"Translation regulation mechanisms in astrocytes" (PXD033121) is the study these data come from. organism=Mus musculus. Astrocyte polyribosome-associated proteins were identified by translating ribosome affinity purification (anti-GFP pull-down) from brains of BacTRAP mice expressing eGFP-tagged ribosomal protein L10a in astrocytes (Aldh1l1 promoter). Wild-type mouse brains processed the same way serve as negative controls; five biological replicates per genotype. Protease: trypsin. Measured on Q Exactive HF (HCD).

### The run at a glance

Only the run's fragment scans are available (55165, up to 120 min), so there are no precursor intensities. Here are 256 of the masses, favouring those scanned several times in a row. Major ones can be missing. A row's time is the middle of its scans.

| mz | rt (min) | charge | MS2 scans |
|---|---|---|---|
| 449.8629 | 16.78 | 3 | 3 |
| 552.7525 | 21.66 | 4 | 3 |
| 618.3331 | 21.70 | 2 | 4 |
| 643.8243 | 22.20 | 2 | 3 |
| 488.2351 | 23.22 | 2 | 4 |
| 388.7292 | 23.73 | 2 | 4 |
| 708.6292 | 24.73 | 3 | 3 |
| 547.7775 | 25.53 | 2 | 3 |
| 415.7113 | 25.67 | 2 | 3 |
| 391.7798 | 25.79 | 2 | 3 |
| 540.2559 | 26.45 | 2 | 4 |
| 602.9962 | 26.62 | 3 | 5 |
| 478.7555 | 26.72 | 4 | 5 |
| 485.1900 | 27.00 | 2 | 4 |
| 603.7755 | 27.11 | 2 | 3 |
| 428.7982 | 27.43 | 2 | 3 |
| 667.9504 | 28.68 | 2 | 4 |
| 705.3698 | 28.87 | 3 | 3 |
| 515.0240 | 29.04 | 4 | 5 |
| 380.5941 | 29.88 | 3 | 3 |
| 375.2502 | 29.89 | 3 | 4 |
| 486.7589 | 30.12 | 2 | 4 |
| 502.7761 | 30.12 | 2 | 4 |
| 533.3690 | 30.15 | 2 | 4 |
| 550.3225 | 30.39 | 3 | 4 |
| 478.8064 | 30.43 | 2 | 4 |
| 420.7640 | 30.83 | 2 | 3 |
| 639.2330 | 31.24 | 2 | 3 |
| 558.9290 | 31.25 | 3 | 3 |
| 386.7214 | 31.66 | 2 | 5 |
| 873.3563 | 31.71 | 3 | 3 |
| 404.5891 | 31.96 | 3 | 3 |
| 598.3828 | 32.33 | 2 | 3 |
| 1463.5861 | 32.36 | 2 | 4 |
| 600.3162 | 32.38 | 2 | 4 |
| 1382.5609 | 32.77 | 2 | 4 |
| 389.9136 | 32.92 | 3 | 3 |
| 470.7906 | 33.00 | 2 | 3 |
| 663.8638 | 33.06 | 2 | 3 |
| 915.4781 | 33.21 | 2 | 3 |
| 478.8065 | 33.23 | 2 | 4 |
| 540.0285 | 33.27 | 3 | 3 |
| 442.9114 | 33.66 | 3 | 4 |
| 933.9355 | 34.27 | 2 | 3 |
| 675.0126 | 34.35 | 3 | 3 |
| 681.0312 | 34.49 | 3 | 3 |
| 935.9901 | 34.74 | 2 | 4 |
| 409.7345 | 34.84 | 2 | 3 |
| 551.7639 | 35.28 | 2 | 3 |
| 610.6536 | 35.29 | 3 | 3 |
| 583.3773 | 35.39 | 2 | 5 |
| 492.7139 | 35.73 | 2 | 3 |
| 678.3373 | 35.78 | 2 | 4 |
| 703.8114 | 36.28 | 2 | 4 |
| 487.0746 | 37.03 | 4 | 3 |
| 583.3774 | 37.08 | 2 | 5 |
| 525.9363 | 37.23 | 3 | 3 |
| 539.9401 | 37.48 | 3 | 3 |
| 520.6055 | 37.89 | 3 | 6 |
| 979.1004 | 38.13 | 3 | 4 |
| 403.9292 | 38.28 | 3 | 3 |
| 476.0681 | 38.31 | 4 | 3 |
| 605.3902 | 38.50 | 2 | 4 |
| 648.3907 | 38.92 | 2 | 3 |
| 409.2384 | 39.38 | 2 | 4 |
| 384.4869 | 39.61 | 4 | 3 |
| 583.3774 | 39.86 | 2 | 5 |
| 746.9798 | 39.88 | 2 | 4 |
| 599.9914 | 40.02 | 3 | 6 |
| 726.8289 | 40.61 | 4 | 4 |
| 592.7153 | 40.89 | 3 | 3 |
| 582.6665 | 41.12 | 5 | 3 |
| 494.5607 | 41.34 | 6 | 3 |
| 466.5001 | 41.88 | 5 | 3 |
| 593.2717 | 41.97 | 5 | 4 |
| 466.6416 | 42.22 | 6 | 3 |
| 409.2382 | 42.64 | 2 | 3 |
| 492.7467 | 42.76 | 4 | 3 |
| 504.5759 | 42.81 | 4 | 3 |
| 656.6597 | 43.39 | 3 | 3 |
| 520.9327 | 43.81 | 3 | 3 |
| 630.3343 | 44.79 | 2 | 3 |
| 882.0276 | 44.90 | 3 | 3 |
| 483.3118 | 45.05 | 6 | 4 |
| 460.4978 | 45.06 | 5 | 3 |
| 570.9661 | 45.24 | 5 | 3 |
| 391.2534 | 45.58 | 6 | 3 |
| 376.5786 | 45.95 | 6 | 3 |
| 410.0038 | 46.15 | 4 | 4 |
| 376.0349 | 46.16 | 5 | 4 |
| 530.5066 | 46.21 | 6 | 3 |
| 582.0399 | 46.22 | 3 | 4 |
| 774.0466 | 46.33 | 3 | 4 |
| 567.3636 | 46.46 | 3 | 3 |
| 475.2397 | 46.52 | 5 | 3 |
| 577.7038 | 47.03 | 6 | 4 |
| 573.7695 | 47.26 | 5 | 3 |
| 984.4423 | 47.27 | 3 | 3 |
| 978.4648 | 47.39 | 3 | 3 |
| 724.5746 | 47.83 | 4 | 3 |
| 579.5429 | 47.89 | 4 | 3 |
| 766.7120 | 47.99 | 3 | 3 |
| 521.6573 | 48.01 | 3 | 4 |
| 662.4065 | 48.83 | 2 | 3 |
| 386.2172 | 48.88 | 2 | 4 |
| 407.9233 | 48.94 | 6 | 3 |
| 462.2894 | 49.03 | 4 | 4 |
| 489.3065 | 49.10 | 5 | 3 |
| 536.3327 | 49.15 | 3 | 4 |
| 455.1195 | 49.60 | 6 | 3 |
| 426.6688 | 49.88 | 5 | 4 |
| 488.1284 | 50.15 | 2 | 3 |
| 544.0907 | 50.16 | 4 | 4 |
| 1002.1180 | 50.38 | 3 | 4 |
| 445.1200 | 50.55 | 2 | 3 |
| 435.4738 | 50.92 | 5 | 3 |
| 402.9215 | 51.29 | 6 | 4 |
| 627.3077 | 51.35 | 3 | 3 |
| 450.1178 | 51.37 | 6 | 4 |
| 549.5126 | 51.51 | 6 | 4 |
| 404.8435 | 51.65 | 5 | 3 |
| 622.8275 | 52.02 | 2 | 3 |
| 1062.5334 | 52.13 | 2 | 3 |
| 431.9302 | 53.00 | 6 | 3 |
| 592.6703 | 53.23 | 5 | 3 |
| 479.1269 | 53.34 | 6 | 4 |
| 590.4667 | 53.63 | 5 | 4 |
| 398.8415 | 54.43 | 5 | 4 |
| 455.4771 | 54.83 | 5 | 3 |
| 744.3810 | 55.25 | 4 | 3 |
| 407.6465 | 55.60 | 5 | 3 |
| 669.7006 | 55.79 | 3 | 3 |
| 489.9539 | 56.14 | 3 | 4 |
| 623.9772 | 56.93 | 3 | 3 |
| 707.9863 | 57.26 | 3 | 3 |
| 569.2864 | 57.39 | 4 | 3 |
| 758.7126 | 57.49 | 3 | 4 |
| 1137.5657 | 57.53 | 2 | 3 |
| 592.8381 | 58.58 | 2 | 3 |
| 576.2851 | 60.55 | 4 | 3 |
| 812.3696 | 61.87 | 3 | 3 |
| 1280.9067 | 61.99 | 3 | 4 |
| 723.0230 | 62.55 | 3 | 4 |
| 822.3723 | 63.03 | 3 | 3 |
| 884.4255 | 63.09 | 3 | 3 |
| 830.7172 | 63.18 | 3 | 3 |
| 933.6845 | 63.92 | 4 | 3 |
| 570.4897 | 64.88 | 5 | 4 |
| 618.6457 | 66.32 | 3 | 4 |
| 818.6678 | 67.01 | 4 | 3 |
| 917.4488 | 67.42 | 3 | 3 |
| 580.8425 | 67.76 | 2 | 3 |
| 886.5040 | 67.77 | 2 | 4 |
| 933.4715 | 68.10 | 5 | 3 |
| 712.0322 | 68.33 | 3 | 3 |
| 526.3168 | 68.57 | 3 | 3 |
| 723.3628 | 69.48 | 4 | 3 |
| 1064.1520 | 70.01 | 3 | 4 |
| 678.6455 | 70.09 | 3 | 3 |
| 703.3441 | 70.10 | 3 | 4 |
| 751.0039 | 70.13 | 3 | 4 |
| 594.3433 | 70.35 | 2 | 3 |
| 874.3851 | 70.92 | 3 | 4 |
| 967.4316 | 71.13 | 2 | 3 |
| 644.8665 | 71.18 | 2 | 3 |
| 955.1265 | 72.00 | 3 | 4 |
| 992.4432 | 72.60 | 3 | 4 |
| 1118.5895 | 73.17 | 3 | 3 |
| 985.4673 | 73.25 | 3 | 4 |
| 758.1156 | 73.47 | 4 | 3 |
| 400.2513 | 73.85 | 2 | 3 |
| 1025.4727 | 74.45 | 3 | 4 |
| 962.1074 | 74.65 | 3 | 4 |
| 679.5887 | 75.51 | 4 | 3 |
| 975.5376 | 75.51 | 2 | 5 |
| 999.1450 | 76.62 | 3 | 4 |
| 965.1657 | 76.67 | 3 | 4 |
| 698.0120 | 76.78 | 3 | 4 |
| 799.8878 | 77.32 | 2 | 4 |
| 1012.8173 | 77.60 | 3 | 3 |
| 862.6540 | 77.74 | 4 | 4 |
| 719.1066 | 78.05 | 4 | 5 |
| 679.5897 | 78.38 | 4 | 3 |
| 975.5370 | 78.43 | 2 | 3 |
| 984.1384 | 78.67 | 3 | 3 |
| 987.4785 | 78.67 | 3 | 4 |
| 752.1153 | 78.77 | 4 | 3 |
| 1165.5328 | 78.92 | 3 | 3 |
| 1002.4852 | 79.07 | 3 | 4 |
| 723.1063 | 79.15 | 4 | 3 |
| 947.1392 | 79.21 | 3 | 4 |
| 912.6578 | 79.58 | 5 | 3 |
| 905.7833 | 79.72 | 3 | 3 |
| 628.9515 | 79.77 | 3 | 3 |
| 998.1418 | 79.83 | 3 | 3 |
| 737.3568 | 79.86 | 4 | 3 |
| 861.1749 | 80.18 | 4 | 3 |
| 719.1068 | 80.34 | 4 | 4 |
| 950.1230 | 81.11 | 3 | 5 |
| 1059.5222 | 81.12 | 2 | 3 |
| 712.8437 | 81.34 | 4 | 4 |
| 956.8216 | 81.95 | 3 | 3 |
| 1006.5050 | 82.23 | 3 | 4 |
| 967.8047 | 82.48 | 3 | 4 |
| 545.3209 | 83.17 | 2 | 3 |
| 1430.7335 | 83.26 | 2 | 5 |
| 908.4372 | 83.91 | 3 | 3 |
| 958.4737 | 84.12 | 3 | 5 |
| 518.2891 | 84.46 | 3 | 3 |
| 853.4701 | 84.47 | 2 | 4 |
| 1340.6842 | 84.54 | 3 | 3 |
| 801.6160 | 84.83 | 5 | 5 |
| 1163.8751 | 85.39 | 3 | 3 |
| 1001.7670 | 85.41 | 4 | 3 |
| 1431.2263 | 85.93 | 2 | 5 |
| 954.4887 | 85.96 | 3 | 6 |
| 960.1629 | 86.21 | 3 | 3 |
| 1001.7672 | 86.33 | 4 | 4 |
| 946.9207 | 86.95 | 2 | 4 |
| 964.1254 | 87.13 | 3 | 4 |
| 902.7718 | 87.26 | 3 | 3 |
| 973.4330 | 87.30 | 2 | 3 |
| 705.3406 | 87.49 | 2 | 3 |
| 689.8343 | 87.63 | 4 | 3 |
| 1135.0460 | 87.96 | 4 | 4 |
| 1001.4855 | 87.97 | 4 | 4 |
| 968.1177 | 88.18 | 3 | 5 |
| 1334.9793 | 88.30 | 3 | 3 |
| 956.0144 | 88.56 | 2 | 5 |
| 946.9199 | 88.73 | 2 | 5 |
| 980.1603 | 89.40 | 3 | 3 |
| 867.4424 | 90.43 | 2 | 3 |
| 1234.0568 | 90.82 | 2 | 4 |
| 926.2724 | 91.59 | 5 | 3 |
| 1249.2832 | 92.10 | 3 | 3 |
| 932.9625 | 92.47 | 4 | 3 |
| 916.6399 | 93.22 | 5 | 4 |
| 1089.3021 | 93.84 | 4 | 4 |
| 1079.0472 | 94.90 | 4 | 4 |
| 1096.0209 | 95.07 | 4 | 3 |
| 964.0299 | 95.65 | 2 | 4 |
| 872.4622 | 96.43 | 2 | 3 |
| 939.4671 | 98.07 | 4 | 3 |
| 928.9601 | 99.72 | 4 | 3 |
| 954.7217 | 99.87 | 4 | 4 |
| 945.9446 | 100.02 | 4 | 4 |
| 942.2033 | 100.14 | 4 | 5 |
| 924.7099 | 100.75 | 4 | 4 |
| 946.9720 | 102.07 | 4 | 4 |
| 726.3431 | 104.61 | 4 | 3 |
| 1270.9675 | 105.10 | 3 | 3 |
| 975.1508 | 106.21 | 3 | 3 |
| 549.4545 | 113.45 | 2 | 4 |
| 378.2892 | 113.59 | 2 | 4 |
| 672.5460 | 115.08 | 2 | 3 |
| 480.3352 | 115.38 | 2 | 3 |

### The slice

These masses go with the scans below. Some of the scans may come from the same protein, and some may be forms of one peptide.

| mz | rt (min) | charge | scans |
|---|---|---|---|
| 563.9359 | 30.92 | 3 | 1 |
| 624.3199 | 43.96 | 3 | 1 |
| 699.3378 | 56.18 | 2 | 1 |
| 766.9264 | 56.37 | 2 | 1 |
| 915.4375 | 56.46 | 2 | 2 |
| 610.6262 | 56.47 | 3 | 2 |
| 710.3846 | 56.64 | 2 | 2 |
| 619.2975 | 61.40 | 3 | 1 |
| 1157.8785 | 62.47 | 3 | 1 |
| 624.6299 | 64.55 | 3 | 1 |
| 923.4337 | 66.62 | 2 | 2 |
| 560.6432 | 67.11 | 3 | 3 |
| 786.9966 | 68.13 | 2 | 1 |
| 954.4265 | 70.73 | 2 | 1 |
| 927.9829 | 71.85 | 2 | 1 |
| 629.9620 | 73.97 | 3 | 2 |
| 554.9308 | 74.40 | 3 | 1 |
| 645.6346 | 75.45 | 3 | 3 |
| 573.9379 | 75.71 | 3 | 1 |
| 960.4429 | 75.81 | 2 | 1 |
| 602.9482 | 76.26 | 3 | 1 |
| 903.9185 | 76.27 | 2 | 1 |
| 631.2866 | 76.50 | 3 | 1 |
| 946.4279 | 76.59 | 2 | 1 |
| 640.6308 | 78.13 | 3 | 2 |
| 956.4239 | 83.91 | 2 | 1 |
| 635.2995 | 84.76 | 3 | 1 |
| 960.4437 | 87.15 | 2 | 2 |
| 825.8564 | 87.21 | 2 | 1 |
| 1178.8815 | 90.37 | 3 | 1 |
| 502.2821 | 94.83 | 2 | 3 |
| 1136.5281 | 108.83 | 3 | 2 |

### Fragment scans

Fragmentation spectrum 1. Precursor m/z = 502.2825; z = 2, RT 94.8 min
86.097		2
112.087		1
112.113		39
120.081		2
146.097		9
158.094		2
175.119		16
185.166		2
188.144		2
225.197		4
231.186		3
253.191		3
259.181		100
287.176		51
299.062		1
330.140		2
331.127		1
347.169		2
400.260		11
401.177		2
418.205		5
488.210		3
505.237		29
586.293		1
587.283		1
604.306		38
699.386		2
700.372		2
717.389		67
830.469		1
Sequences that fit:
1) (+26.02)-FLLVSAGDR | probable
Fragment matches: 86.097 -> Imm-L/I | 112.087 -> Imm-R-NH3 | 120.081 -> Imm-F | 146.097 -> a1 | 158.094 -> y1-NH3 | 175.119 -> y1 | 259.181 -> a2 | 287.176 -> b2 | 330.140 -> y3-NH3 | 331.127 -> int(SAGD) | 347.169 -> y3 | 400.260 -> b3 | 401.177 -> y4-NH3 | 418.205 -> y4 | 488.210 -> y5-NH3 | 505.237 -> y5 | 586.293 -> y6-H2O | 587.283 -> y6-NH3 | 604.306 -> y6 | 699.386 -> y7-H2O | 717.389 -> y7 | 830.469 -> y8

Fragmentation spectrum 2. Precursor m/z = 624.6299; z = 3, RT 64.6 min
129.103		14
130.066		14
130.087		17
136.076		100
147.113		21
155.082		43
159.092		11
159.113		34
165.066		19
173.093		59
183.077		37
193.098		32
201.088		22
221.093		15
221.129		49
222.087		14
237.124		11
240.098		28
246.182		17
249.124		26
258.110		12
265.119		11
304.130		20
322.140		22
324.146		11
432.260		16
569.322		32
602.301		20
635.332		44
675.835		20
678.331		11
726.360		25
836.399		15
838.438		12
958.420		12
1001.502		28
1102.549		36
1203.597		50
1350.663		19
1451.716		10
Sequences that fit:
1) (+42.01)-ASGYTLTSYWMHWVK | likely
Fragment matches: 129.103 -> y1-H2O | 130.087 -> y1-NH3 | 136.076 -> Imm-Y | 147.113 -> y1 | 159.092 -> Imm-W | 173.093 -> a2 | 183.077 -> b2-H2O | 193.098 -> int(GY-CO) | 201.088 -> b2 | 221.093 -> int(GY) | 237.124 -> int(YT-CO) | 240.098 -> b3-H2O | 246.182 -> y2 | 258.110 -> b3 | 265.119 -> int(YT) | 304.130 -> int(GYT-H2O) | 322.140 -> int(GYT) | 324.146 -> int(HW) | 432.260 -> y3 | 569.322 -> y4 | 675.835 -> y10++ | 726.360 -> y11++ | 836.399 -> y13++ | 1350.663 -> y10 | 1451.716 -> y11

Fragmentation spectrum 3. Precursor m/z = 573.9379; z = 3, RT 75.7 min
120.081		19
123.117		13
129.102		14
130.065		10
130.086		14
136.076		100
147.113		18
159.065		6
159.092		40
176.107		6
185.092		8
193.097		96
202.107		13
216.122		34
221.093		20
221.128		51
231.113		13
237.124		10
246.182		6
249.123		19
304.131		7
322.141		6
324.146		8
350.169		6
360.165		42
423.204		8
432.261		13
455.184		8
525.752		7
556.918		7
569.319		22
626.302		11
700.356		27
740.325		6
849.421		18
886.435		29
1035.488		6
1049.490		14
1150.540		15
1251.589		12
Sequences that fit:
1) GYTFTTYWMHWVK | confident
Fragment matches: 120.081 -> Imm-F | 129.102 -> y1-H2O | 130.086 -> y1-NH3 | 136.076 -> Imm-Y | 147.113 -> y1 | 159.092 -> Imm-W | 193.097 -> a2 | 221.093 -> b2 | 221.128 -> int(TF-CO) | 231.113 -> int(TF-H2O) | 246.182 -> y2 | 249.123 -> int(TF) | 304.131 -> b3-H2O | 322.141 -> b3 | 324.146 -> int(HW) | 350.169 -> int(TFT) | 432.261 -> y3 | 455.184 -> int(WMH) | 569.319 -> y4 | 626.302 -> y9++ | 700.356 -> y5 | 886.435 -> y6 | 1049.490 -> y7 | 1150.540 -> y8 | 1251.589 -> y9

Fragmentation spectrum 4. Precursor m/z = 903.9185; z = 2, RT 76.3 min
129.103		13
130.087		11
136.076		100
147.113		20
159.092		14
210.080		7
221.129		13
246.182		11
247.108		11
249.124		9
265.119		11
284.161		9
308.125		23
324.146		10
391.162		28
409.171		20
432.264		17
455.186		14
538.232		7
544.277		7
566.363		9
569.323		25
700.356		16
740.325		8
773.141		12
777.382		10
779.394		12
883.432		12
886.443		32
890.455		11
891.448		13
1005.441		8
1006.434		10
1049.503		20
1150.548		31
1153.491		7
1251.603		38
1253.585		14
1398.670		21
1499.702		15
Relative to scan 3, the neutral mass is about 87.03 Da heavier. The peaks in common include scan 3's y2, y3, y4, y5, y6, y7, y8 and y9. Shifted by that mass: that scan's b2 to 308.125 (b3 here), b3 to 409.171 (b4 here).
Sequences that fit:
1) SGYTFTTYWMHWVK | confident
Fragment matches: 129.103 -> y1-H2O | 130.087 -> y1-NH3 | 136.076 -> Imm-Y | 147.113 -> y1 | 159.092 -> Imm-W | 221.129 -> int(TF-CO) | 246.182 -> y2 | 247.108 -> int(YT-H2O) | 249.124 -> int(TF) | 265.119 -> int(YT) | 308.125 -> b3 | 324.146 -> int(HW) | 391.162 -> b4-H2O | 409.171 -> b4 | 432.264 -> y3 | 455.186 -> int(WMH) | 538.232 -> b5-H2O | 569.323 -> y4 | 700.356 -> y5 | 740.325 -> b7-H2O | 886.443 -> y6 | 1049.503 -> y7 | 1150.548 -> y8 | 1251.603 -> y9 | 1398.670 -> y10 | 1499.702 -> y11

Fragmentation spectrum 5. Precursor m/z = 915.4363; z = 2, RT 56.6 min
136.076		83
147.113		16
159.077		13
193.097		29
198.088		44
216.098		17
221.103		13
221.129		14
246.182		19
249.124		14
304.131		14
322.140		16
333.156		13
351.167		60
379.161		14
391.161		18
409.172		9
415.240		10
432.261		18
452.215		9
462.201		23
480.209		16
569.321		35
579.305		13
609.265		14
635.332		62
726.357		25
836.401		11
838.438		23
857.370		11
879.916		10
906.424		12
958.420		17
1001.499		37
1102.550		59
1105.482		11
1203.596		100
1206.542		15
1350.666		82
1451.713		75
Sequences that fit:
1) ASGYTLTSYWMHWVK | confident
Fragment matches: 136.076 -> Imm-Y | 147.113 -> y1 | 159.077 -> b2 | 198.088 -> b3-H2O | 216.098 -> b3 | 246.182 -> y2 | 304.131 -> int(GYT-H2O) | 322.140 -> int(GYT) | 351.167 -> a4 | 379.161 -> b4 | 409.172 -> int(SGYT) | 415.240 -> y3-NH3 | 432.261 -> y3 | 452.215 -> a5 | 462.201 -> b5-H2O | 480.209 -> b5 | 569.321 -> y4 | 726.357 -> y11++ | 836.401 -> y13++ | 879.916 -> y14++ | 906.424 -> precursor-H2O++ | 1350.666 -> y10 | 1451.713 -> y11

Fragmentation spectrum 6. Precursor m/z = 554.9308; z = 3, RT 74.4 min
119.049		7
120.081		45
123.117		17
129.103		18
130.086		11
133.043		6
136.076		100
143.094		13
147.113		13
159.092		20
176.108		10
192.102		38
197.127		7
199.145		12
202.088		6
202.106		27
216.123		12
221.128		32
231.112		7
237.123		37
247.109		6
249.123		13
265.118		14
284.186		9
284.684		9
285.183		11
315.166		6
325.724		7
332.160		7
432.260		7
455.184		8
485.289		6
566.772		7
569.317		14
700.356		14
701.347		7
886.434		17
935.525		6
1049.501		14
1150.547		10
Relative to scan 3, the neutral mass is about 57.02 Da lighter. Shared peaks include that scan's y1, y3, y4, y5, y6, y7 and y8. Moved by the same mass: scan 3's b3 to 265.118 (b2 here).
Sequences that fit:
1) YTFTTYWMHWVK | confident
Fragment matches: 120.081 -> Imm-F | 129.103 -> y1-H2O | 130.086 -> y1-NH3 | 136.076 -> Imm-Y | 147.113 -> y1 | 159.092 -> Imm-W | 221.128 -> int(TF-CO) | 231.112 -> int(TF-H2O) | 237.123 -> a2 | 247.109 -> b2-H2O | 249.123 -> int(TF) | 265.118 -> b2 | 432.260 -> y3 | 455.184 -> int(WMH) | 566.772 -> y8-H2O++ | 569.317 -> y4 | 700.356 -> y5 | 886.434 -> y6 | 1049.501 -> y7 | 1150.547 -> y8

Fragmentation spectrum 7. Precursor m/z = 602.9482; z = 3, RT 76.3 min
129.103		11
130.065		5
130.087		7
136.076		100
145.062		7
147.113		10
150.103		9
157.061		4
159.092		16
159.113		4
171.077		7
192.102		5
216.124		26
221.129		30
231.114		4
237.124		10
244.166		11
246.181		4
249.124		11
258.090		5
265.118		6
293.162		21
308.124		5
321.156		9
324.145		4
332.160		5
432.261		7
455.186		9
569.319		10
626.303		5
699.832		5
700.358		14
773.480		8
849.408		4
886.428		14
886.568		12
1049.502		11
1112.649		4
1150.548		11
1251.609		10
The same neutral mass as scan 4, in a different charge state and at about the same time. Recurring here: that scan's y2, y3, y4, y5, y6, y7, y8 and y9.
Sequences that fit:
1) SGYTFTTYWMHWVK | confident
Fragment matches: 129.103 -> y1-H2O | 130.087 -> y1-NH3 | 136.076 -> Imm-Y | 145.062 -> b2 | 147.113 -> y1 | 159.092 -> Imm-W | 221.129 -> int(TF-CO) | 231.114 -> int(TF-H2O) | 237.124 -> int(YT-CO) | 246.181 -> y2 | 249.124 -> int(TF) | 265.118 -> int(YT) | 308.124 -> b3 | 324.145 -> int(HW) | 432.261 -> y3 | 455.186 -> int(WMH) | 569.319 -> y4 | 626.303 -> y9++ | 699.832 -> y10++ | 700.358 -> y5 | 886.428 -> y6 | 1049.502 -> y7 | 1150.548 -> y8 | 1251.609 -> y9

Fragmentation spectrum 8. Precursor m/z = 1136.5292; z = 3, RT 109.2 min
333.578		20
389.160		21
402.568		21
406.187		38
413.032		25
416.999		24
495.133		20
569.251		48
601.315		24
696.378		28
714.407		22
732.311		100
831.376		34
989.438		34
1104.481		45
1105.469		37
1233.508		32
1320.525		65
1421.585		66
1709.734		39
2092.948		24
Sequences that fit:
1) ATLTVDTSSSTAYMELNSLTSEDSAVYYC(+57.02)AR at M+1 | probable
2) ATLTVDTSSSTAYMELN(+0.98)SLTSEDSAVYYC(+57.02)AR | unlikely
Either deamidation, or the instrument picked a heavier isotope.
Fragment matches for the first candidate: 389.160 -> y3-NH3 | 406.187 -> y3 | 569.251 -> y4 | 601.315 -> b6 | 732.311 -> y5 | 831.376 -> y6 | 989.438 -> y8 | 1104.481 -> y9 | 1233.508 -> y10 | 1320.525 -> y11 | 1421.585 -> y12

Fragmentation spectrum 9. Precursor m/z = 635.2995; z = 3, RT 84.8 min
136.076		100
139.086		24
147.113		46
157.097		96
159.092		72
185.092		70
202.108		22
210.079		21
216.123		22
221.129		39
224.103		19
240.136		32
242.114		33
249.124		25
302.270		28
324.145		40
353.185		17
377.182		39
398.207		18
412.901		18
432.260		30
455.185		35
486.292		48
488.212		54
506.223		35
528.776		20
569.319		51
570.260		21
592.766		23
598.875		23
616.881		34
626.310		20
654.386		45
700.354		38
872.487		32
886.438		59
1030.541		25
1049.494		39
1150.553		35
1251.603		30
Relative to scan 7, this peptide measures about 97.05 Da heavier. Shared peaks include that scan's y3, y4, y5, y6, y7, y8, y9 and y9++. Moved by the same mass: scan 7's b2 to 242.114 (b3 here).
Sequences that fit:
1) (+26.02)-ASGYTFTTYWMHWVK | probable
Fragment matches: 136.076 -> Imm-Y | 147.113 -> y1 | 157.097 -> a2 | 159.092 -> Imm-W | 185.092 -> b2 | 221.129 -> int(TF-CO) | 224.103 -> b3-H2O | 242.114 -> b3 | 249.124 -> int(TF) | 324.145 -> int(HW) | 432.260 -> y3 | 455.185 -> int(WMH) | 488.212 -> b5-H2O | 506.223 -> b5 | 569.319 -> y4 | 626.310 -> y9++ | 700.354 -> y5 | 886.438 -> y6 | 1049.494 -> y7 | 1150.553 -> y8 | 1251.603 -> y9

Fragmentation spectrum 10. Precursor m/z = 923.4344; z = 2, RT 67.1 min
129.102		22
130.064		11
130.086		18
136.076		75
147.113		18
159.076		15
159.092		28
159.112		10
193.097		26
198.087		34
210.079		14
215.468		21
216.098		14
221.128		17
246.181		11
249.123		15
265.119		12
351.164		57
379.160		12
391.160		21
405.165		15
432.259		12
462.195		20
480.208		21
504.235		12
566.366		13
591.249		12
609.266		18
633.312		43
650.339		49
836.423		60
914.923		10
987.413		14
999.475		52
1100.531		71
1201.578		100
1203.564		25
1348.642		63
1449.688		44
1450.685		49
Compared with scan 5, the neutral mass is about 16.00 Da heavier. The peaks in common include that scan's b2, b3, b4, b5, y1, y2 and y3.
Sequences that fit:
1) ASGYTLTSYWM(+15.99)HWVK | confident
Fragment matches: 129.102 -> y1-H2O | 130.086 -> y1-NH3 | 136.076 -> Imm-Y | 147.113 -> y1 | 159.076 -> b2 | 159.092 -> Imm-W | 198.087 -> b3-H2O | 216.098 -> b3 | 246.181 -> y2 | 351.164 -> a4 | 379.160 -> b4 | 432.259 -> y3 | 462.195 -> b5-H2O | 480.208 -> b5 | 914.923 -> precursor-NH3++ | 1348.642 -> y10-H2O | 1449.688 -> y11-H2O | 1450.685 -> y11-NH3

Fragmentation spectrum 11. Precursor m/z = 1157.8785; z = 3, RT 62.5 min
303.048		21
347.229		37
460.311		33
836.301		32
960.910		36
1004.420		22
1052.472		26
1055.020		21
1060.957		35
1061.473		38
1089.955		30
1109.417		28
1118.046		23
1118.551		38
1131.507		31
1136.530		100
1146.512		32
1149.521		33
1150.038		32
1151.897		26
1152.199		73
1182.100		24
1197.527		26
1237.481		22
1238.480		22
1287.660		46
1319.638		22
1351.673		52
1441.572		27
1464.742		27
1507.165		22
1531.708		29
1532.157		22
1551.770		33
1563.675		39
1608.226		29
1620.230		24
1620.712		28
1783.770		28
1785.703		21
Sequences that fit:
1) KESESC(+57.02)DC(+57.02)LQGFQLTHSLGGGTGSGM(+15.99)GTLLISK | probable
Fragment matches: 347.229 -> y3 | 460.311 -> y4 | 836.301 -> b7 | 960.910 -> b16++ | 1004.420 -> b17++ | 1052.472 -> b18-NH3++ | 1060.957 -> b18++ | 1109.417 -> b9 | 1146.512 -> b21++ | 1151.897 -> precursor-H2O+++ | 1152.199 -> precursor-NH3+++ | 1182.100 -> y24++ | 1237.481 -> b10 | 1238.480 -> b10 M+1 | 1351.673 -> y15 | 1441.572 -> b12 | 1783.770 -> b15

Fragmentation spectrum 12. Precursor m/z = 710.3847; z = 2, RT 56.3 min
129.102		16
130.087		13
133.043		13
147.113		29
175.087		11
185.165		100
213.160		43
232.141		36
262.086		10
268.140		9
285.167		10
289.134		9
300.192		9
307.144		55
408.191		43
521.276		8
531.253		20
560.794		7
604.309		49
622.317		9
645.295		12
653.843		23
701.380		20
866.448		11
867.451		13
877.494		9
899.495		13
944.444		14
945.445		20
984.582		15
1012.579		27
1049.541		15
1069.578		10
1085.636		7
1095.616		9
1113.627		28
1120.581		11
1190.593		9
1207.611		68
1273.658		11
Sequences that fit:
1) LVSAGDRVTITC(+57.02)K | confident
Fragment matches: 129.102 -> y1-H2O | 130.087 -> y1-NH3 | 133.043 -> Imm-C(cam) | 147.113 -> y1 | 185.165 -> a2 | 213.160 -> b2 | 262.086 -> int(TC(+57.02)) | 289.134 -> y2-H2O | 300.192 -> b3 | 307.144 -> y2 | 408.191 -> y3 | 521.276 -> y4 | 560.794 -> y10++ | 604.309 -> y11++ | 622.317 -> y5 | 653.843 -> y12++ | 701.380 -> precursor-H2O++ | 877.494 -> y7 | 899.495 -> b9 | 984.582 -> a10 | 1012.579 -> b10 | 1049.541 -> y9 | 1085.636 -> a11 | 1095.616 -> b11-H2O | 1113.627 -> b11 | 1120.581 -> y10 | 1190.593 -> y11-NH3 | 1207.611 -> y11 | 1273.658 -> b12

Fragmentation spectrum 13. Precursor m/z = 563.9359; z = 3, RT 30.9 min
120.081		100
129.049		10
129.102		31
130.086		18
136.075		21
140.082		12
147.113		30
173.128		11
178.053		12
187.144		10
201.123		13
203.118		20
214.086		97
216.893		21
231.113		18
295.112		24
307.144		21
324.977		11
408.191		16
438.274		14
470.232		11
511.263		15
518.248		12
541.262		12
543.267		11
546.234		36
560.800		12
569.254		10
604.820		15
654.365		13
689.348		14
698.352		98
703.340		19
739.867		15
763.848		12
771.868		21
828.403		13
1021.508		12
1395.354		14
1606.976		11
Sequences that fit:
1) FM(+15.99)STSVGDRVSVTC(+57.02)K | confident
Fragment matches: 120.081 -> Imm-F | 129.102 -> y1-H2O | 130.086 -> y1-NH3 | 147.113 -> y1 | 173.128 -> int(VT-CO) | 201.123 -> int(VT) | 231.113 -> b2-CH4SO | 295.112 -> b2 | 307.144 -> y2 | 408.191 -> y3 | 511.263 -> y9++ | 560.800 -> y10++ | 689.348 -> y13-H2O++ | 698.352 -> y13++ | 739.867 -> y14-CH4SO++ | 771.868 -> y14++ | 1021.508 -> y9

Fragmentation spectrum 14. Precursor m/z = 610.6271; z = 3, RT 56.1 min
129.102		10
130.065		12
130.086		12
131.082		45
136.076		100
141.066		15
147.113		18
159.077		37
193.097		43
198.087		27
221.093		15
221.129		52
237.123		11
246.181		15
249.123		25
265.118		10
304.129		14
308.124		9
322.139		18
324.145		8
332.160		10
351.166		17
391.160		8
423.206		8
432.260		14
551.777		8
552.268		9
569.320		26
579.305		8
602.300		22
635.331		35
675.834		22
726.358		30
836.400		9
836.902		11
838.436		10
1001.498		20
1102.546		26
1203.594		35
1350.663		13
The same neutral mass as scan 5, in a different charge state. The peaks in common include scan 5's b2, y1, y2, y3, y4, y10, y11++ and y13++.
Sequences that fit:
1) ASGYTLTSYWMHWVK | confident
Fragment matches: 129.102 -> y1-H2O | 130.086 -> y1-NH3 | 131.082 -> a2 | 136.076 -> Imm-Y | 141.066 -> b2-H2O | 147.113 -> y1 | 159.077 -> b2 | 193.097 -> int(GY-CO) | 198.087 -> b3-H2O | 221.093 -> int(GY) | 237.123 -> int(YT-CO) | 246.181 -> y2 | 265.118 -> int(YT) | 304.129 -> int(GYT-H2O) | 308.124 -> int(SGY) | 322.139 -> int(GYT) | 324.145 -> int(HW) | 432.260 -> y3 | 569.320 -> y4 | 675.834 -> y10++ | 726.358 -> y11++ | 836.400 -> y13++ | 836.902 -> y13++ M+1 | 1350.663 -> y10

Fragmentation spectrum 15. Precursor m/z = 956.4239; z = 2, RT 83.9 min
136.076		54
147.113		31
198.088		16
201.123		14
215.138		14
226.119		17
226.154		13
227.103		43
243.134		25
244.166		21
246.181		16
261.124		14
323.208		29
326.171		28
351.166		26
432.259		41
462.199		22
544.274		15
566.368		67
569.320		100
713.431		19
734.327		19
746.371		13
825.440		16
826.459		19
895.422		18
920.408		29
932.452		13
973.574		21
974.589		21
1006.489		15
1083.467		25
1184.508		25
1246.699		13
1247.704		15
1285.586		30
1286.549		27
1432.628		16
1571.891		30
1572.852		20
Sequences that fit:
1) ASGYTFTDYW(+3.99)M(+15.99)HWVK | probable
Fragment matches: 136.076 -> Imm-Y | 147.113 -> y1 | 198.088 -> b3-H2O | 246.181 -> y2 | 432.259 -> y3 | 462.199 -> b5-H2O | 569.320 -> y4 | 1184.508 -> y8 | 1285.586 -> y9 | 1432.628 -> y10

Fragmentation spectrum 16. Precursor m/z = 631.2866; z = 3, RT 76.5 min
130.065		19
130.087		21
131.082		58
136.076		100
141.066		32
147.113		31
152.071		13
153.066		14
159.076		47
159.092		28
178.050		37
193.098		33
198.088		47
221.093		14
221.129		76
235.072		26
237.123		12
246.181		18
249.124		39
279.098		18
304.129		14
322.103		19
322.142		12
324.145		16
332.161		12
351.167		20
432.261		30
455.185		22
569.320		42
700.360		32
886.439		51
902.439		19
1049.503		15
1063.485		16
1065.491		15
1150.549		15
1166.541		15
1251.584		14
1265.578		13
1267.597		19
Compared with scan 15, the neutral mass is about 20.00 Da lighter. The peaks in common include scan 15's y1, y2, y3 and y4. Moved by the same mass: scan 15's y9 to 1265.578.
Sequences that fit:
1) ASGYTFTDYWMHWVK | confident
Fragment matches: 130.087 -> y1-NH3 | 131.082 -> a2 | 136.076 -> Imm-Y | 141.066 -> b2-H2O | 147.113 -> y1 | 159.076 -> b2 | 159.092 -> Imm-W | 193.098 -> int(GY-CO) | 198.088 -> b3-H2O | 221.093 -> int(GY) | 221.129 -> int(TF-CO) | 246.181 -> y2 | 249.124 -> int(TF) | 279.098 -> int(DY) | 304.129 -> int(GYT-H2O) | 322.142 -> int(GYT) | 324.145 -> int(HW) | 432.261 -> y3 | 455.185 -> int(WMH) | 569.320 -> y4 | 700.360 -> y5 | 886.439 -> y6 | 1049.503 -> y7 | 1265.578 -> y9

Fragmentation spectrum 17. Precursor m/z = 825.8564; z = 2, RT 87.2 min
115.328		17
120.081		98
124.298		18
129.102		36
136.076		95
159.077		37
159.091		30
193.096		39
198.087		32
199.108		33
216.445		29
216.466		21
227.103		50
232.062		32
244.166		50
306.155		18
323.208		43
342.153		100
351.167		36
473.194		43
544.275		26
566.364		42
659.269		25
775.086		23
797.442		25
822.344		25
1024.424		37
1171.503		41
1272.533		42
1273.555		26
Sequences that fit:
1) ASGYTFTTYWMHW | confident
Fragment matches: 120.081 -> Imm-F | 136.076 -> Imm-Y | 159.077 -> b2 | 159.091 -> Imm-W | 198.087 -> b3-H2O | 342.153 -> y2 | 473.194 -> y3 | 659.269 -> y4 | 822.344 -> y5 | 1024.424 -> y7 | 1171.503 -> y8 | 1272.533 -> y9

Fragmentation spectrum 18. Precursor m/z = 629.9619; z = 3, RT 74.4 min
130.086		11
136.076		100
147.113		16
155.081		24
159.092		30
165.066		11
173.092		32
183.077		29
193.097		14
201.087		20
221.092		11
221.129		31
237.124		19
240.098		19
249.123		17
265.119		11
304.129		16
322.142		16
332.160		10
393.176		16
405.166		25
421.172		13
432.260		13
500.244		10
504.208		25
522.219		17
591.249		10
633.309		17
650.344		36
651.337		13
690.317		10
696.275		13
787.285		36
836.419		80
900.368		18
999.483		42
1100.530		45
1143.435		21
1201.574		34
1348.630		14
Sequences that fit:
1) (+42.01)-ASGYTLTSYWM(+15.99)HWVK | unlikely
Fragment matches: 130.086 -> y1-NH3 | 136.076 -> Imm-Y | 147.113 -> y1 | 159.092 -> Imm-W | 173.092 -> a2 | 183.077 -> b2-H2O | 201.087 -> b2 | 240.098 -> b3-H2O | 304.129 -> int(GYT-H2O) | 322.142 -> int(GYT) | 393.176 -> a4 | 421.172 -> b4 | 432.260 -> y3 | 504.208 -> b5-H2O | 522.219 -> b5

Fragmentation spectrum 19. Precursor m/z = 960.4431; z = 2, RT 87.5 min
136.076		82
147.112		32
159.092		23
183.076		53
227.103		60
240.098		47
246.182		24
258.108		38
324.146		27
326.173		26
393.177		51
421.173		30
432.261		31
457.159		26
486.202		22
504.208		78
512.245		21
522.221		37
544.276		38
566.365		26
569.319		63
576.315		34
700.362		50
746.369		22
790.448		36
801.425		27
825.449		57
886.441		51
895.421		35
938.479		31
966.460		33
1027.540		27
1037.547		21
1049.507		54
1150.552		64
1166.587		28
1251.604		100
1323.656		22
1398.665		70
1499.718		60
Compared with scan 9, the neutral mass is about 15.99 Da heavier. Recurring here: scan 9's y1, y3, y4, y5, y6, y7, y8 and y9. Moved by the same mass: that scan's b3 to 258.108, b5 to 522.221.
Sequences that fit:
1) (+42.01)-ASGYTFTTYWMHWVK | probable
Fragment matches: 136.076 -> Imm-Y | 147.112 -> y1 | 159.092 -> Imm-W | 183.076 -> b2-H2O | 240.098 -> b3-H2O | 246.182 -> y2 | 258.108 -> b3 | 324.146 -> int(HW) | 393.177 -> a4 | 421.173 -> b4 | 432.261 -> y3 | 504.208 -> b5-H2O | 522.221 -> b5 | 569.319 -> y4 | 700.362 -> y5 | 886.441 -> y6 | 1049.507 -> y7 | 1150.552 -> y8 | 1251.604 -> y9 | 1398.665 -> y10 | 1499.718 -> y11

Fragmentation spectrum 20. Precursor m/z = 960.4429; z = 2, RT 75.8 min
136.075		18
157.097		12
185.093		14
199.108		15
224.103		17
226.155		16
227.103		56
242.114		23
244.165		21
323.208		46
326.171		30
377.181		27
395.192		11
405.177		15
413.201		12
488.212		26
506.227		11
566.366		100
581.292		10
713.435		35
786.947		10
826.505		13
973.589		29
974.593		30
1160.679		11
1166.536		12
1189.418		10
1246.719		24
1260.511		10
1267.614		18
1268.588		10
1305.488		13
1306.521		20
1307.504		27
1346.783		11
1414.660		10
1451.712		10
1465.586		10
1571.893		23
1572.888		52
Sequences that fit:
1) (+26.02)-ASGYTFTTYWM(+15.99)HWVK | unlikely
Fragment matches: 136.075 -> Imm-Y | 157.097 -> a2 | 185.093 -> b2 | 224.103 -> b3-H2O | 242.114 -> b3 | 377.181 -> a4 | 405.177 -> b4 | 488.212 -> b5-H2O | 506.227 -> b5 | 1166.536 -> y8 | 1414.660 -> y10 | 1451.712 -> y11-CH4SO

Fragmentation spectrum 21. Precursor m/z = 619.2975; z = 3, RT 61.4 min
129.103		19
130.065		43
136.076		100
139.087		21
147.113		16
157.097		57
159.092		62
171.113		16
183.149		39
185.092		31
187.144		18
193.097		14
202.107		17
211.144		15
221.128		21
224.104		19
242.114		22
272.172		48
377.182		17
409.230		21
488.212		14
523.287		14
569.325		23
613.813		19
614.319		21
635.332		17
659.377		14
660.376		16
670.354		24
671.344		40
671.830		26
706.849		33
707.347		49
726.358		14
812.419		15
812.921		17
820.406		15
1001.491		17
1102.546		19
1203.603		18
Sequences that fit:
1) (+26.02)-ASGYTLTSYWMHWVK | unlikely
Fragment matches: 129.103 -> y1-H2O | 136.076 -> Imm-Y | 147.113 -> y1 | 157.097 -> a2 | 159.092 -> Imm-W | 185.092 -> b2 | 224.104 -> b3-H2O | 242.114 -> b3 | 488.212 -> b5-H2O | 569.325 -> y4 | 726.358 -> y11++

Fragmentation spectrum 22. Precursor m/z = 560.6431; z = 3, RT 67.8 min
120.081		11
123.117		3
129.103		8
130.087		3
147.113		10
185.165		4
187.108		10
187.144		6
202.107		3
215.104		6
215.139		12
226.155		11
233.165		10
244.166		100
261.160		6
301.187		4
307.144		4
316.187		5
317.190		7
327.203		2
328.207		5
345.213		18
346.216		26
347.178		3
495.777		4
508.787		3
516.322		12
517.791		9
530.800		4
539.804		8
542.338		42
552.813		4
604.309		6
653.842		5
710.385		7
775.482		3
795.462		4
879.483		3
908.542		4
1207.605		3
Compared with scan 12, this peptide measures about 260.15 Da heavier. Recurring here: that scan's y1, y2, y11, y11++ and y12++.
Sequences that fit:
1) FLLVSAGDRVTITC(+57.02)K | probable
Fragment matches: 120.081 -> Imm-F | 129.103 -> y1-H2O | 130.087 -> y1-NH3 | 147.113 -> y1 | 233.165 -> a2 | 261.160 -> b2 | 307.144 -> y2 | 316.187 -> int(TIT) | 542.338 -> b5-H2O | 604.309 -> y11++ | 653.842 -> y12++ | 710.385 -> y13++ | 1207.605 -> y11

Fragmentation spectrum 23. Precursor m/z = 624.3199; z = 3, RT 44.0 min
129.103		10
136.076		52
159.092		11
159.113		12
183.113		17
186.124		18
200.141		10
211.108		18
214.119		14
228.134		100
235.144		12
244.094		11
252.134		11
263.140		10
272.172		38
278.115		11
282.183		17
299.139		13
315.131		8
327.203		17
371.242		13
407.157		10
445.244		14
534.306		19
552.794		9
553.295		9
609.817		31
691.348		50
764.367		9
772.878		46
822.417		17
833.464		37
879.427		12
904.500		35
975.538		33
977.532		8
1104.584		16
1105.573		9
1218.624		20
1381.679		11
Sequences that fit:
1) INVYYNEAAGNKYVPR | confident
Fragment matches: 136.076 -> Imm-Y | 186.124 -> y3++ | 200.141 -> a2 | 211.108 -> b2-NH3 | 214.119 -> int(NV) | 228.134 -> b2 | 235.144 -> int(VY-CO) | 244.094 -> int(NE) | 263.140 -> int(VY) | 272.172 -> y2 | 278.115 -> int(YN) | 315.131 -> int(NEA) | 327.203 -> b3 | 371.242 -> y3 | 407.157 -> int(YNE) | 534.306 -> y4 | 552.794 -> y10++ | 553.295 -> y10++ M+1 | 609.817 -> y11++ | 691.348 -> y12++ | 764.367 -> y13-NH3++ | 772.878 -> y13++ | 822.417 -> y14++ | 833.464 -> y7 | 879.427 -> y15++ | 904.500 -> y8 | 975.538 -> y9 | 1104.584 -> y10 | 1218.624 -> y11 | 1381.679 -> y12

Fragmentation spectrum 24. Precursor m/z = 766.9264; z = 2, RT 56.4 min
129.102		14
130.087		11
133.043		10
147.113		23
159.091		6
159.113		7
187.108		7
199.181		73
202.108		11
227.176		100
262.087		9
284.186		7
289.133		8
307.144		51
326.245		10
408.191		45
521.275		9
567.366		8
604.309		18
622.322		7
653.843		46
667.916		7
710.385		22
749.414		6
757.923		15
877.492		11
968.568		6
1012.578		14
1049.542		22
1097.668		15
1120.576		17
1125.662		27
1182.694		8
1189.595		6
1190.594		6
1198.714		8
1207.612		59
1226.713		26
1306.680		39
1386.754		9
Compared with scan 12, the neutral mass is about 113.08 Da heavier. Shared peaks include scan 12's y4, y5, y7, y9, y10, y11, y11++ and y12++. Shifted by that mass: scan 12's b2 to 326.245 (b3 here), b9 to 1012.578 (b10 here), b10 to 1125.662 (b11 here), b11 to 1226.713 (b12 here), b12 to 1386.754 (b13 here).
Sequences that fit:
1) LLVSAGDRVTITC(+57.02)K | confident
Fragment matches: 129.102 -> y1-H2O | 130.087 -> y1-NH3 | 133.043 -> Imm-C(cam) | 147.113 -> y1 | 159.113 -> int(VS-CO) | 187.108 -> int(VS) | 199.181 -> a2 | 227.176 -> b2 | 262.087 -> int(TC(+57.02)) | 289.133 -> y2-H2O | 307.144 -> y2 | 326.245 -> b3 | 408.191 -> y3 | 521.275 -> y4 | 604.309 -> y11++ | 622.322 -> y5 | 653.843 -> y12++ | 710.385 -> y13++ | 757.923 -> precursor-H2O++ | 877.492 -> y7 | 1012.578 -> b10 | 1049.542 -> y9 | 1097.668 -> a11 | 1120.576 -> y10 | 1125.662 -> b11 | 1189.595 -> y11-H2O | 1190.594 -> y11-NH3 | 1198.714 -> a12 | 1207.612 -> y11 | 1226.713 -> b12 | 1306.680 -> y12 | 1386.754 -> b13

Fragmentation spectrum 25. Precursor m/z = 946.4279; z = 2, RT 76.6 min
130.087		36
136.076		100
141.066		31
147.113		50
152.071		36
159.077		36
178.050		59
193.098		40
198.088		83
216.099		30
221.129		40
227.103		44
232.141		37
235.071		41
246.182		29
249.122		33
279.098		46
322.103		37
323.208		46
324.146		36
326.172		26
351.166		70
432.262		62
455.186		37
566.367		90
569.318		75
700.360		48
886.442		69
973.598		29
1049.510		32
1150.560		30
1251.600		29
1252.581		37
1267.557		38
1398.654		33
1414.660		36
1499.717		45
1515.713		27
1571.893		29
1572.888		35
The same neutral mass as scan 16, in a different charge state and at about the same time. Recurring here: that scan's b2, y1, y2, y3, y4, y5, y6 and y7.
Sequences that fit:
1) ASGYTFTDYWMHWVK | confident
Fragment matches: 130.087 -> y1-NH3 | 136.076 -> Imm-Y | 141.066 -> b2-H2O | 147.113 -> y1 | 159.077 -> b2 | 198.088 -> b3-H2O | 216.099 -> b3 | 246.182 -> y2 | 432.262 -> y3 | 455.186 -> int(WMH) | 569.318 -> y4 | 700.360 -> y5 | 886.442 -> y6 | 1049.510 -> y7

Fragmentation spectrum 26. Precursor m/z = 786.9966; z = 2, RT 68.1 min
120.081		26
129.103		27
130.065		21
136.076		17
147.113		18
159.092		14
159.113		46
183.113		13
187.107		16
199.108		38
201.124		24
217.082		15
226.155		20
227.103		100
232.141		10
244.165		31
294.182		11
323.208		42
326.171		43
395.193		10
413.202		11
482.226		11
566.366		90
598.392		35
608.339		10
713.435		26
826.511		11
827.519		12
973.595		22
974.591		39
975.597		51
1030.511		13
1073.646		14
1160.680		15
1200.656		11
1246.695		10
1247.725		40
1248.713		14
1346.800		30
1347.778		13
Sequences that fit:
1) VIAPLRLPDPQILK | possible
Fragment matches: 129.103 -> y1-H2O | 147.113 -> y1 | 598.392 -> y5 | 975.597 -> b9

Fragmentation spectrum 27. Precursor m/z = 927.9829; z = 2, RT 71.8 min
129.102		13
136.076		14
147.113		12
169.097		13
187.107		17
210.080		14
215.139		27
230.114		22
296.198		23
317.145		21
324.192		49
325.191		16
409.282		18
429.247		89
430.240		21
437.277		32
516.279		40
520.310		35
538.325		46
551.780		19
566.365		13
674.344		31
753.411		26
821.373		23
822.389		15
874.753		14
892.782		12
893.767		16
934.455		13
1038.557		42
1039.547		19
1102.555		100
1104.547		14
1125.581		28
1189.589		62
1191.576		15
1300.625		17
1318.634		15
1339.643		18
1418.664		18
Sequences that fit:
1) (-17.03)-QIVLTQSPAIM(+15.99)SASPGQK | confident
Fragment matches: 129.102 -> y1-H2O | 147.113 -> y1 | 169.097 -> int(PA) | 215.139 -> int(LT) | 230.114 -> int(TQ) | 296.198 -> a3 | 317.145 -> int(TQS) | 324.192 -> b3 | 409.282 -> a4 | 429.247 -> y4 | 437.277 -> b4 | 516.279 -> y5 | 520.310 -> b5-H2O | 538.325 -> b5 | 551.780 -> y11++ | 674.344 -> y7 | 753.411 -> b7 | 821.373 -> y8 | 934.455 -> y9 | 1038.557 -> y11-CH4SO | 1102.555 -> y11 | 1189.589 -> y12 | 1300.625 -> y13-NH3

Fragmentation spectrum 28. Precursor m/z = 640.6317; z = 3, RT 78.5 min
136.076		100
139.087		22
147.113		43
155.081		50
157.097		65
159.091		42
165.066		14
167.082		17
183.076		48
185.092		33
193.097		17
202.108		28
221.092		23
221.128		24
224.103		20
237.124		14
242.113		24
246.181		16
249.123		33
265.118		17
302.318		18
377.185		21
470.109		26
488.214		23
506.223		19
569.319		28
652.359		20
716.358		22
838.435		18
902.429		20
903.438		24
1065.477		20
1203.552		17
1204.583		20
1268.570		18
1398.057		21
Against scan 9, the neutral mass is about 16.00 Da heavier. Recurring here: that scan's b2, b3, b5, y1 and y4. Moved by the same mass: that scan's y5 to 716.358, y6 to 902.429.
Sequences that fit:
1) (+26.02)-ASGYTFTTYWM(+15.99)HWVK | probable
Fragment matches: 136.076 -> Imm-Y | 147.113 -> y1 | 157.097 -> a2 | 159.091 -> Imm-W | 167.082 -> b2-H2O | 185.092 -> b2 | 193.097 -> int(GY-CO) | 221.092 -> int(GY) | 221.128 -> int(TF-CO) | 224.103 -> b3-H2O | 237.124 -> int(YT-CO) | 242.113 -> b3 | 246.181 -> y2 | 249.123 -> int(TF) | 265.118 -> int(YT) | 488.214 -> b5-H2O | 506.223 -> b5 | 569.319 -> y4 | 652.359 -> y5-CH4SO | 716.358 -> y5 | 838.435 -> y6-CH4SO | 902.429 -> y6

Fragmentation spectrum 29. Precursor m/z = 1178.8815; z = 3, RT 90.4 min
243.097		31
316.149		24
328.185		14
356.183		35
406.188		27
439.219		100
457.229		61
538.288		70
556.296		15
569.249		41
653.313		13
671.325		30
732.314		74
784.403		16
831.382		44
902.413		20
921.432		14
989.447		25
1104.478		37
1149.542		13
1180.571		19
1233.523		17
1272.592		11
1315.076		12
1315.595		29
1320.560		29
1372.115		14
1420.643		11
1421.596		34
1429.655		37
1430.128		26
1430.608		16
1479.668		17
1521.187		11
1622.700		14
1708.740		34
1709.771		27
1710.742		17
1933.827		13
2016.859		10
Sequences that fit:
1) KATLTVDTSSSTAYMELNSLTSEDSAVYYC(+57.02)AR | probable
Fragment matches: 316.149 -> int(TVD) | 406.188 -> y3 | 569.249 -> y4 | 732.314 -> y5 | 831.382 -> y6 | 902.413 -> y7 | 989.447 -> y8 | 1104.478 -> y9 | 1233.523 -> y10 | 1320.560 -> y11 | 1421.596 -> y12

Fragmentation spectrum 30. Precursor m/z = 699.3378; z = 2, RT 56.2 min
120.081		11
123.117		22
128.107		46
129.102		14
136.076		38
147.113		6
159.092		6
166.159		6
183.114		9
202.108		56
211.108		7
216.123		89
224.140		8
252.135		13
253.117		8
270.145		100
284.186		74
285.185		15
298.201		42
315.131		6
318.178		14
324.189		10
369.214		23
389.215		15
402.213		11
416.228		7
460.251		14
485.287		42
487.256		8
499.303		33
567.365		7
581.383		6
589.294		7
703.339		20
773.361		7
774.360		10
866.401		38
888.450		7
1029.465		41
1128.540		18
Sequences that fit:
1) (+42.01)-INVYYNEAAGNK | likely
Fragment matches: 128.107 -> a1 | 129.102 -> y1-H2O | 136.076 -> Imm-Y | 147.113 -> y1 | 252.135 -> b2-H2O | 253.117 -> b2-NH3 | 270.145 -> b2 | 315.131 -> int(NEA) | 318.178 -> y3 | 369.214 -> b3 | 389.215 -> y4 | 460.251 -> y5 | 589.294 -> y6 | 703.339 -> y7 | 866.401 -> y8 | 1029.465 -> y9 | 1128.540 -> y10

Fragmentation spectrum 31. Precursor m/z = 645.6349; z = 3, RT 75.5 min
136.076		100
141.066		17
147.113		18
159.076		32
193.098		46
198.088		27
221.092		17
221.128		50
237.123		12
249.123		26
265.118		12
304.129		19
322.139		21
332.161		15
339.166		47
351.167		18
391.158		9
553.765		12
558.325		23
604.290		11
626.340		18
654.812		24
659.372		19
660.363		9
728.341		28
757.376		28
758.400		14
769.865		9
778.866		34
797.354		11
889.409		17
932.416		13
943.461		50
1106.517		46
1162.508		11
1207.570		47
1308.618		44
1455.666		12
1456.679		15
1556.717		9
Against scan 17, the neutral mass is about 284.18 Da heavier. Shared peaks include scan 17's b2. Shifted by that mass: that scan's y2 to 626.340 (y4 here), y3 to 757.376 (y5 here), y4 to 943.461 (y6 here), y5 to 1106.517 (y7 here), y7 to 1308.618 (y9 here).
Sequences that fit:
1) ASGYTFTTYWMH(+57.02)WVK | likely
Fragment matches: 136.076 -> Imm-Y | 141.066 -> b2-H2O | 147.113 -> y1 | 159.076 -> b2 | 193.098 -> int(GY-CO) | 198.088 -> b3-H2O | 221.092 -> int(GY) | 221.128 -> int(TF-CO) | 237.123 -> int(YT-CO) | 249.123 -> int(TF) | 265.118 -> int(YT) | 304.129 -> int(GYT-H2O) | 322.139 -> int(GYT) | 553.765 -> y7++ | 604.290 -> y8++ | 626.340 -> y4 | 654.812 -> y9++ | 728.341 -> y10++ | 757.376 -> y5 | 769.865 -> y11-H2O++ | 778.866 -> y11++ | 932.416 -> y14++ | 943.461 -> y6 | 1106.517 -> y7 | 1207.570 -> y8 | 1308.618 -> y9 | 1455.666 -> y10 | 1456.679 -> y10 M+1 | 1556.717 -> y11

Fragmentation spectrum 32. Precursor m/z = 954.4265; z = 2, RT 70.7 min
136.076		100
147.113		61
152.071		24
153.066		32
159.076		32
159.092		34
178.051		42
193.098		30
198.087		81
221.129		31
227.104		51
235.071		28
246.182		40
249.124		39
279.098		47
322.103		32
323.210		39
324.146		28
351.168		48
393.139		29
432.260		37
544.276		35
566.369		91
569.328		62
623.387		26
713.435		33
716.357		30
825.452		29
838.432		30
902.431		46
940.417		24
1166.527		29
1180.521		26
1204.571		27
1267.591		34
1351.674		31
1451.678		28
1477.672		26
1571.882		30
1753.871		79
Compared with scan 15, this peptide measures about 3.99 Da lighter. Shared peaks include scan 15's y1, y2, y3 and y4. Moved by the same mass: scan 15's y8 to 1180.521.
Sequences that fit:
1) ASGYTFTDYWM(+15.99)HWVK | confident
Fragment matches: 136.076 -> Imm-Y | 147.113 -> y1 | 159.076 -> b2 | 159.092 -> Imm-W | 198.087 -> b3-H2O | 246.182 -> y2 | 432.260 -> y3 | 569.328 -> y4 | 716.357 -> y5 | 838.432 -> y6-CH4SO | 902.431 -> y6 | 1180.521 -> y8

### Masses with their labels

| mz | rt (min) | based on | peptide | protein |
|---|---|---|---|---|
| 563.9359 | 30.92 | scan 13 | FM(+15.99)STSVGDRVSVTC(+57.02)K | Igkv6-15 |
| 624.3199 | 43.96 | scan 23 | INVYYNEAAGNKYVPR | Tubb2a |
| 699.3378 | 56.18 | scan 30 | (+42.01)-INVYYNEAAGNK (uncertain) | Tubb2a, if the peptide is right |
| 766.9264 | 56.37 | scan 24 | LLVSAGDRVTITC(+57.02)K | Igkv6-32 |
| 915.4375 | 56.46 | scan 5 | ASGYTLTSYWMHWVK | HC protein (A0A0C6E3V3) |
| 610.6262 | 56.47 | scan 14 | ASGYTLTSYWMHWVK | HC protein (A0A0C6E3V3) |
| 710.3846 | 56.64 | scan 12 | LVSAGDRVTITC(+57.02)K | Igkv6-32 |
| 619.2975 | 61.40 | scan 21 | (+26.02)-ASGYTLTSYWMHWVK (only a guess) | HC protein (A0A0C6E3V3), if the peptide is right |
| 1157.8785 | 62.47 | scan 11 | KESESC(+57.02)DC(+57.02)LQGFQLTHSLGGGTGSGM(+15.99)GTLLISK | Tubb2a (or a close relative) |
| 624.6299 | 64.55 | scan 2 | (+42.01)-ASGYTLTSYWMHWVK (uncertain) | HC protein (A0A0C6E3V3), if the peptide is right |
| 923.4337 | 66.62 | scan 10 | ASGYTLTSYWM(+15.99)HWVK | HC protein (A0A0C6E3V3) |
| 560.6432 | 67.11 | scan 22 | FLLVSAGDRVTITC(+57.02)K | Igkv6-32 |
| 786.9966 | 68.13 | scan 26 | VIAPLRLPDPQILK (uncertain) | Grn, if the peptide is right |
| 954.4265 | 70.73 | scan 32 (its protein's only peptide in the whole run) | ASGYTFTDYWM(+15.99)HWVK | Anti-CD30 moab Ki-4 scFv (A2IXM7) (rests on one peptide) |
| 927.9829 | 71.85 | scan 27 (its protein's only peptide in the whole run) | (-17.03)-QIVLTQSPAIM(+15.99)SASPGQK | Ig kappa chain V-VI region NQ6-8.3.1 (P04943) (rests on one peptide) |
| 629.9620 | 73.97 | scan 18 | (+42.01)-ASGYTLTSYWM(+15.99)HWVK (only a guess) | HC protein (A0A0C6E3V3), if the peptide is right |
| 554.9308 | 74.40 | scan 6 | YTFTTYWMHWVK | scFv 6H8 |
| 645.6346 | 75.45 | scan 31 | ASGYTFTTYWMH(+57.02)WVK (uncertain) | scFv 6H8, if the peptide is right |
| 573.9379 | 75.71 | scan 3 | GYTFTTYWMHWVK | scFv 6H8 |
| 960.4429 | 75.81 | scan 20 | (+26.02)-ASGYTFTTYWM(+15.99)HWVK (only a guess) | scFv 6H8, if the peptide is right |
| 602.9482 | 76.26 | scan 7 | SGYTFTTYWMHWVK | scFv 6H8 |
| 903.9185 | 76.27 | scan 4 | SGYTFTTYWMHWVK | scFv 6H8 |
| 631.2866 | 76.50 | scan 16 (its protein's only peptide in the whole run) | ASGYTFTDYWMHWVK | Anti-CD30 moab Ki-4 scFv (A2IXM7) (rests on one peptide) |
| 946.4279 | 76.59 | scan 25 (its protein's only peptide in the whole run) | ASGYTFTDYWMHWVK | Anti-CD30 moab Ki-4 scFv (A2IXM7) (rests on one peptide) |
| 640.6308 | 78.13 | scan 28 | (+26.02)-ASGYTFTTYWM(+15.99)HWVK | scFv 6H8 |
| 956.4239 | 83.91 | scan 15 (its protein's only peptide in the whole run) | ASGYTFTDYW(+3.99)M(+15.99)HWVK | Anti-CD30 moab Ki-4 scFv (A2IXM7) (rests on one peptide) |
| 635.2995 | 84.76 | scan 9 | (+26.02)-ASGYTFTTYWMHWVK | scFv 6H8 |
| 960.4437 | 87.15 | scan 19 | (+42.01)-ASGYTFTTYWMHWVK | scFv 6H8 |
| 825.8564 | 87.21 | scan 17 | ASGYTFTTYWMHW | scFv 6H8 |
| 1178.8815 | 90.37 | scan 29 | KATLTVDTSSSTAYMELNSLTSEDSAVYYC(+57.02)AR | Ighv1-36 |
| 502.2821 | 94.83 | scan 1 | (+26.02)-FLLVSAGDR | Igkv6-32 |
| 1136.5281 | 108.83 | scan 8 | ATLTVDTSSSTAYMELNSLTSEDSAVYYC(+57.02)AR at M+1 | Ighv1-36 |

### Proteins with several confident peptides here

- Scans 1, 12, 22 and 24: 4 peptides of Immunoglobulin kappa variable 6-32 (Igkv6-32, A0A140T8N9). These scans cover residues 30-44 of its 115 residues.
- Scans 3, 4, 6, 7, 9, 17, 19 and 28: 5 peptides of ScFv 6H8 protein (scFv 6H8, Q7TQM2). These scans cover residues 24-38 of its 243 residues. Scans 20 and 31 may belong here too.
- Scans 8 and 29: 2 peptides of Immunoglobulin heavy variable 1-36 (Ighv1-36, A0A0A6YXT2). These scans cover residues 86-117 of its 117 residues.
- Scans 11 and 23: 2 peptides of Tubulin beta-2A chain (Tubb2a, Q7TMM9). These scans cover residues 47-62 and 122-154 of its 445 residues. 1 of the peptides could also come from a close relative. Scan 30 may belong here too.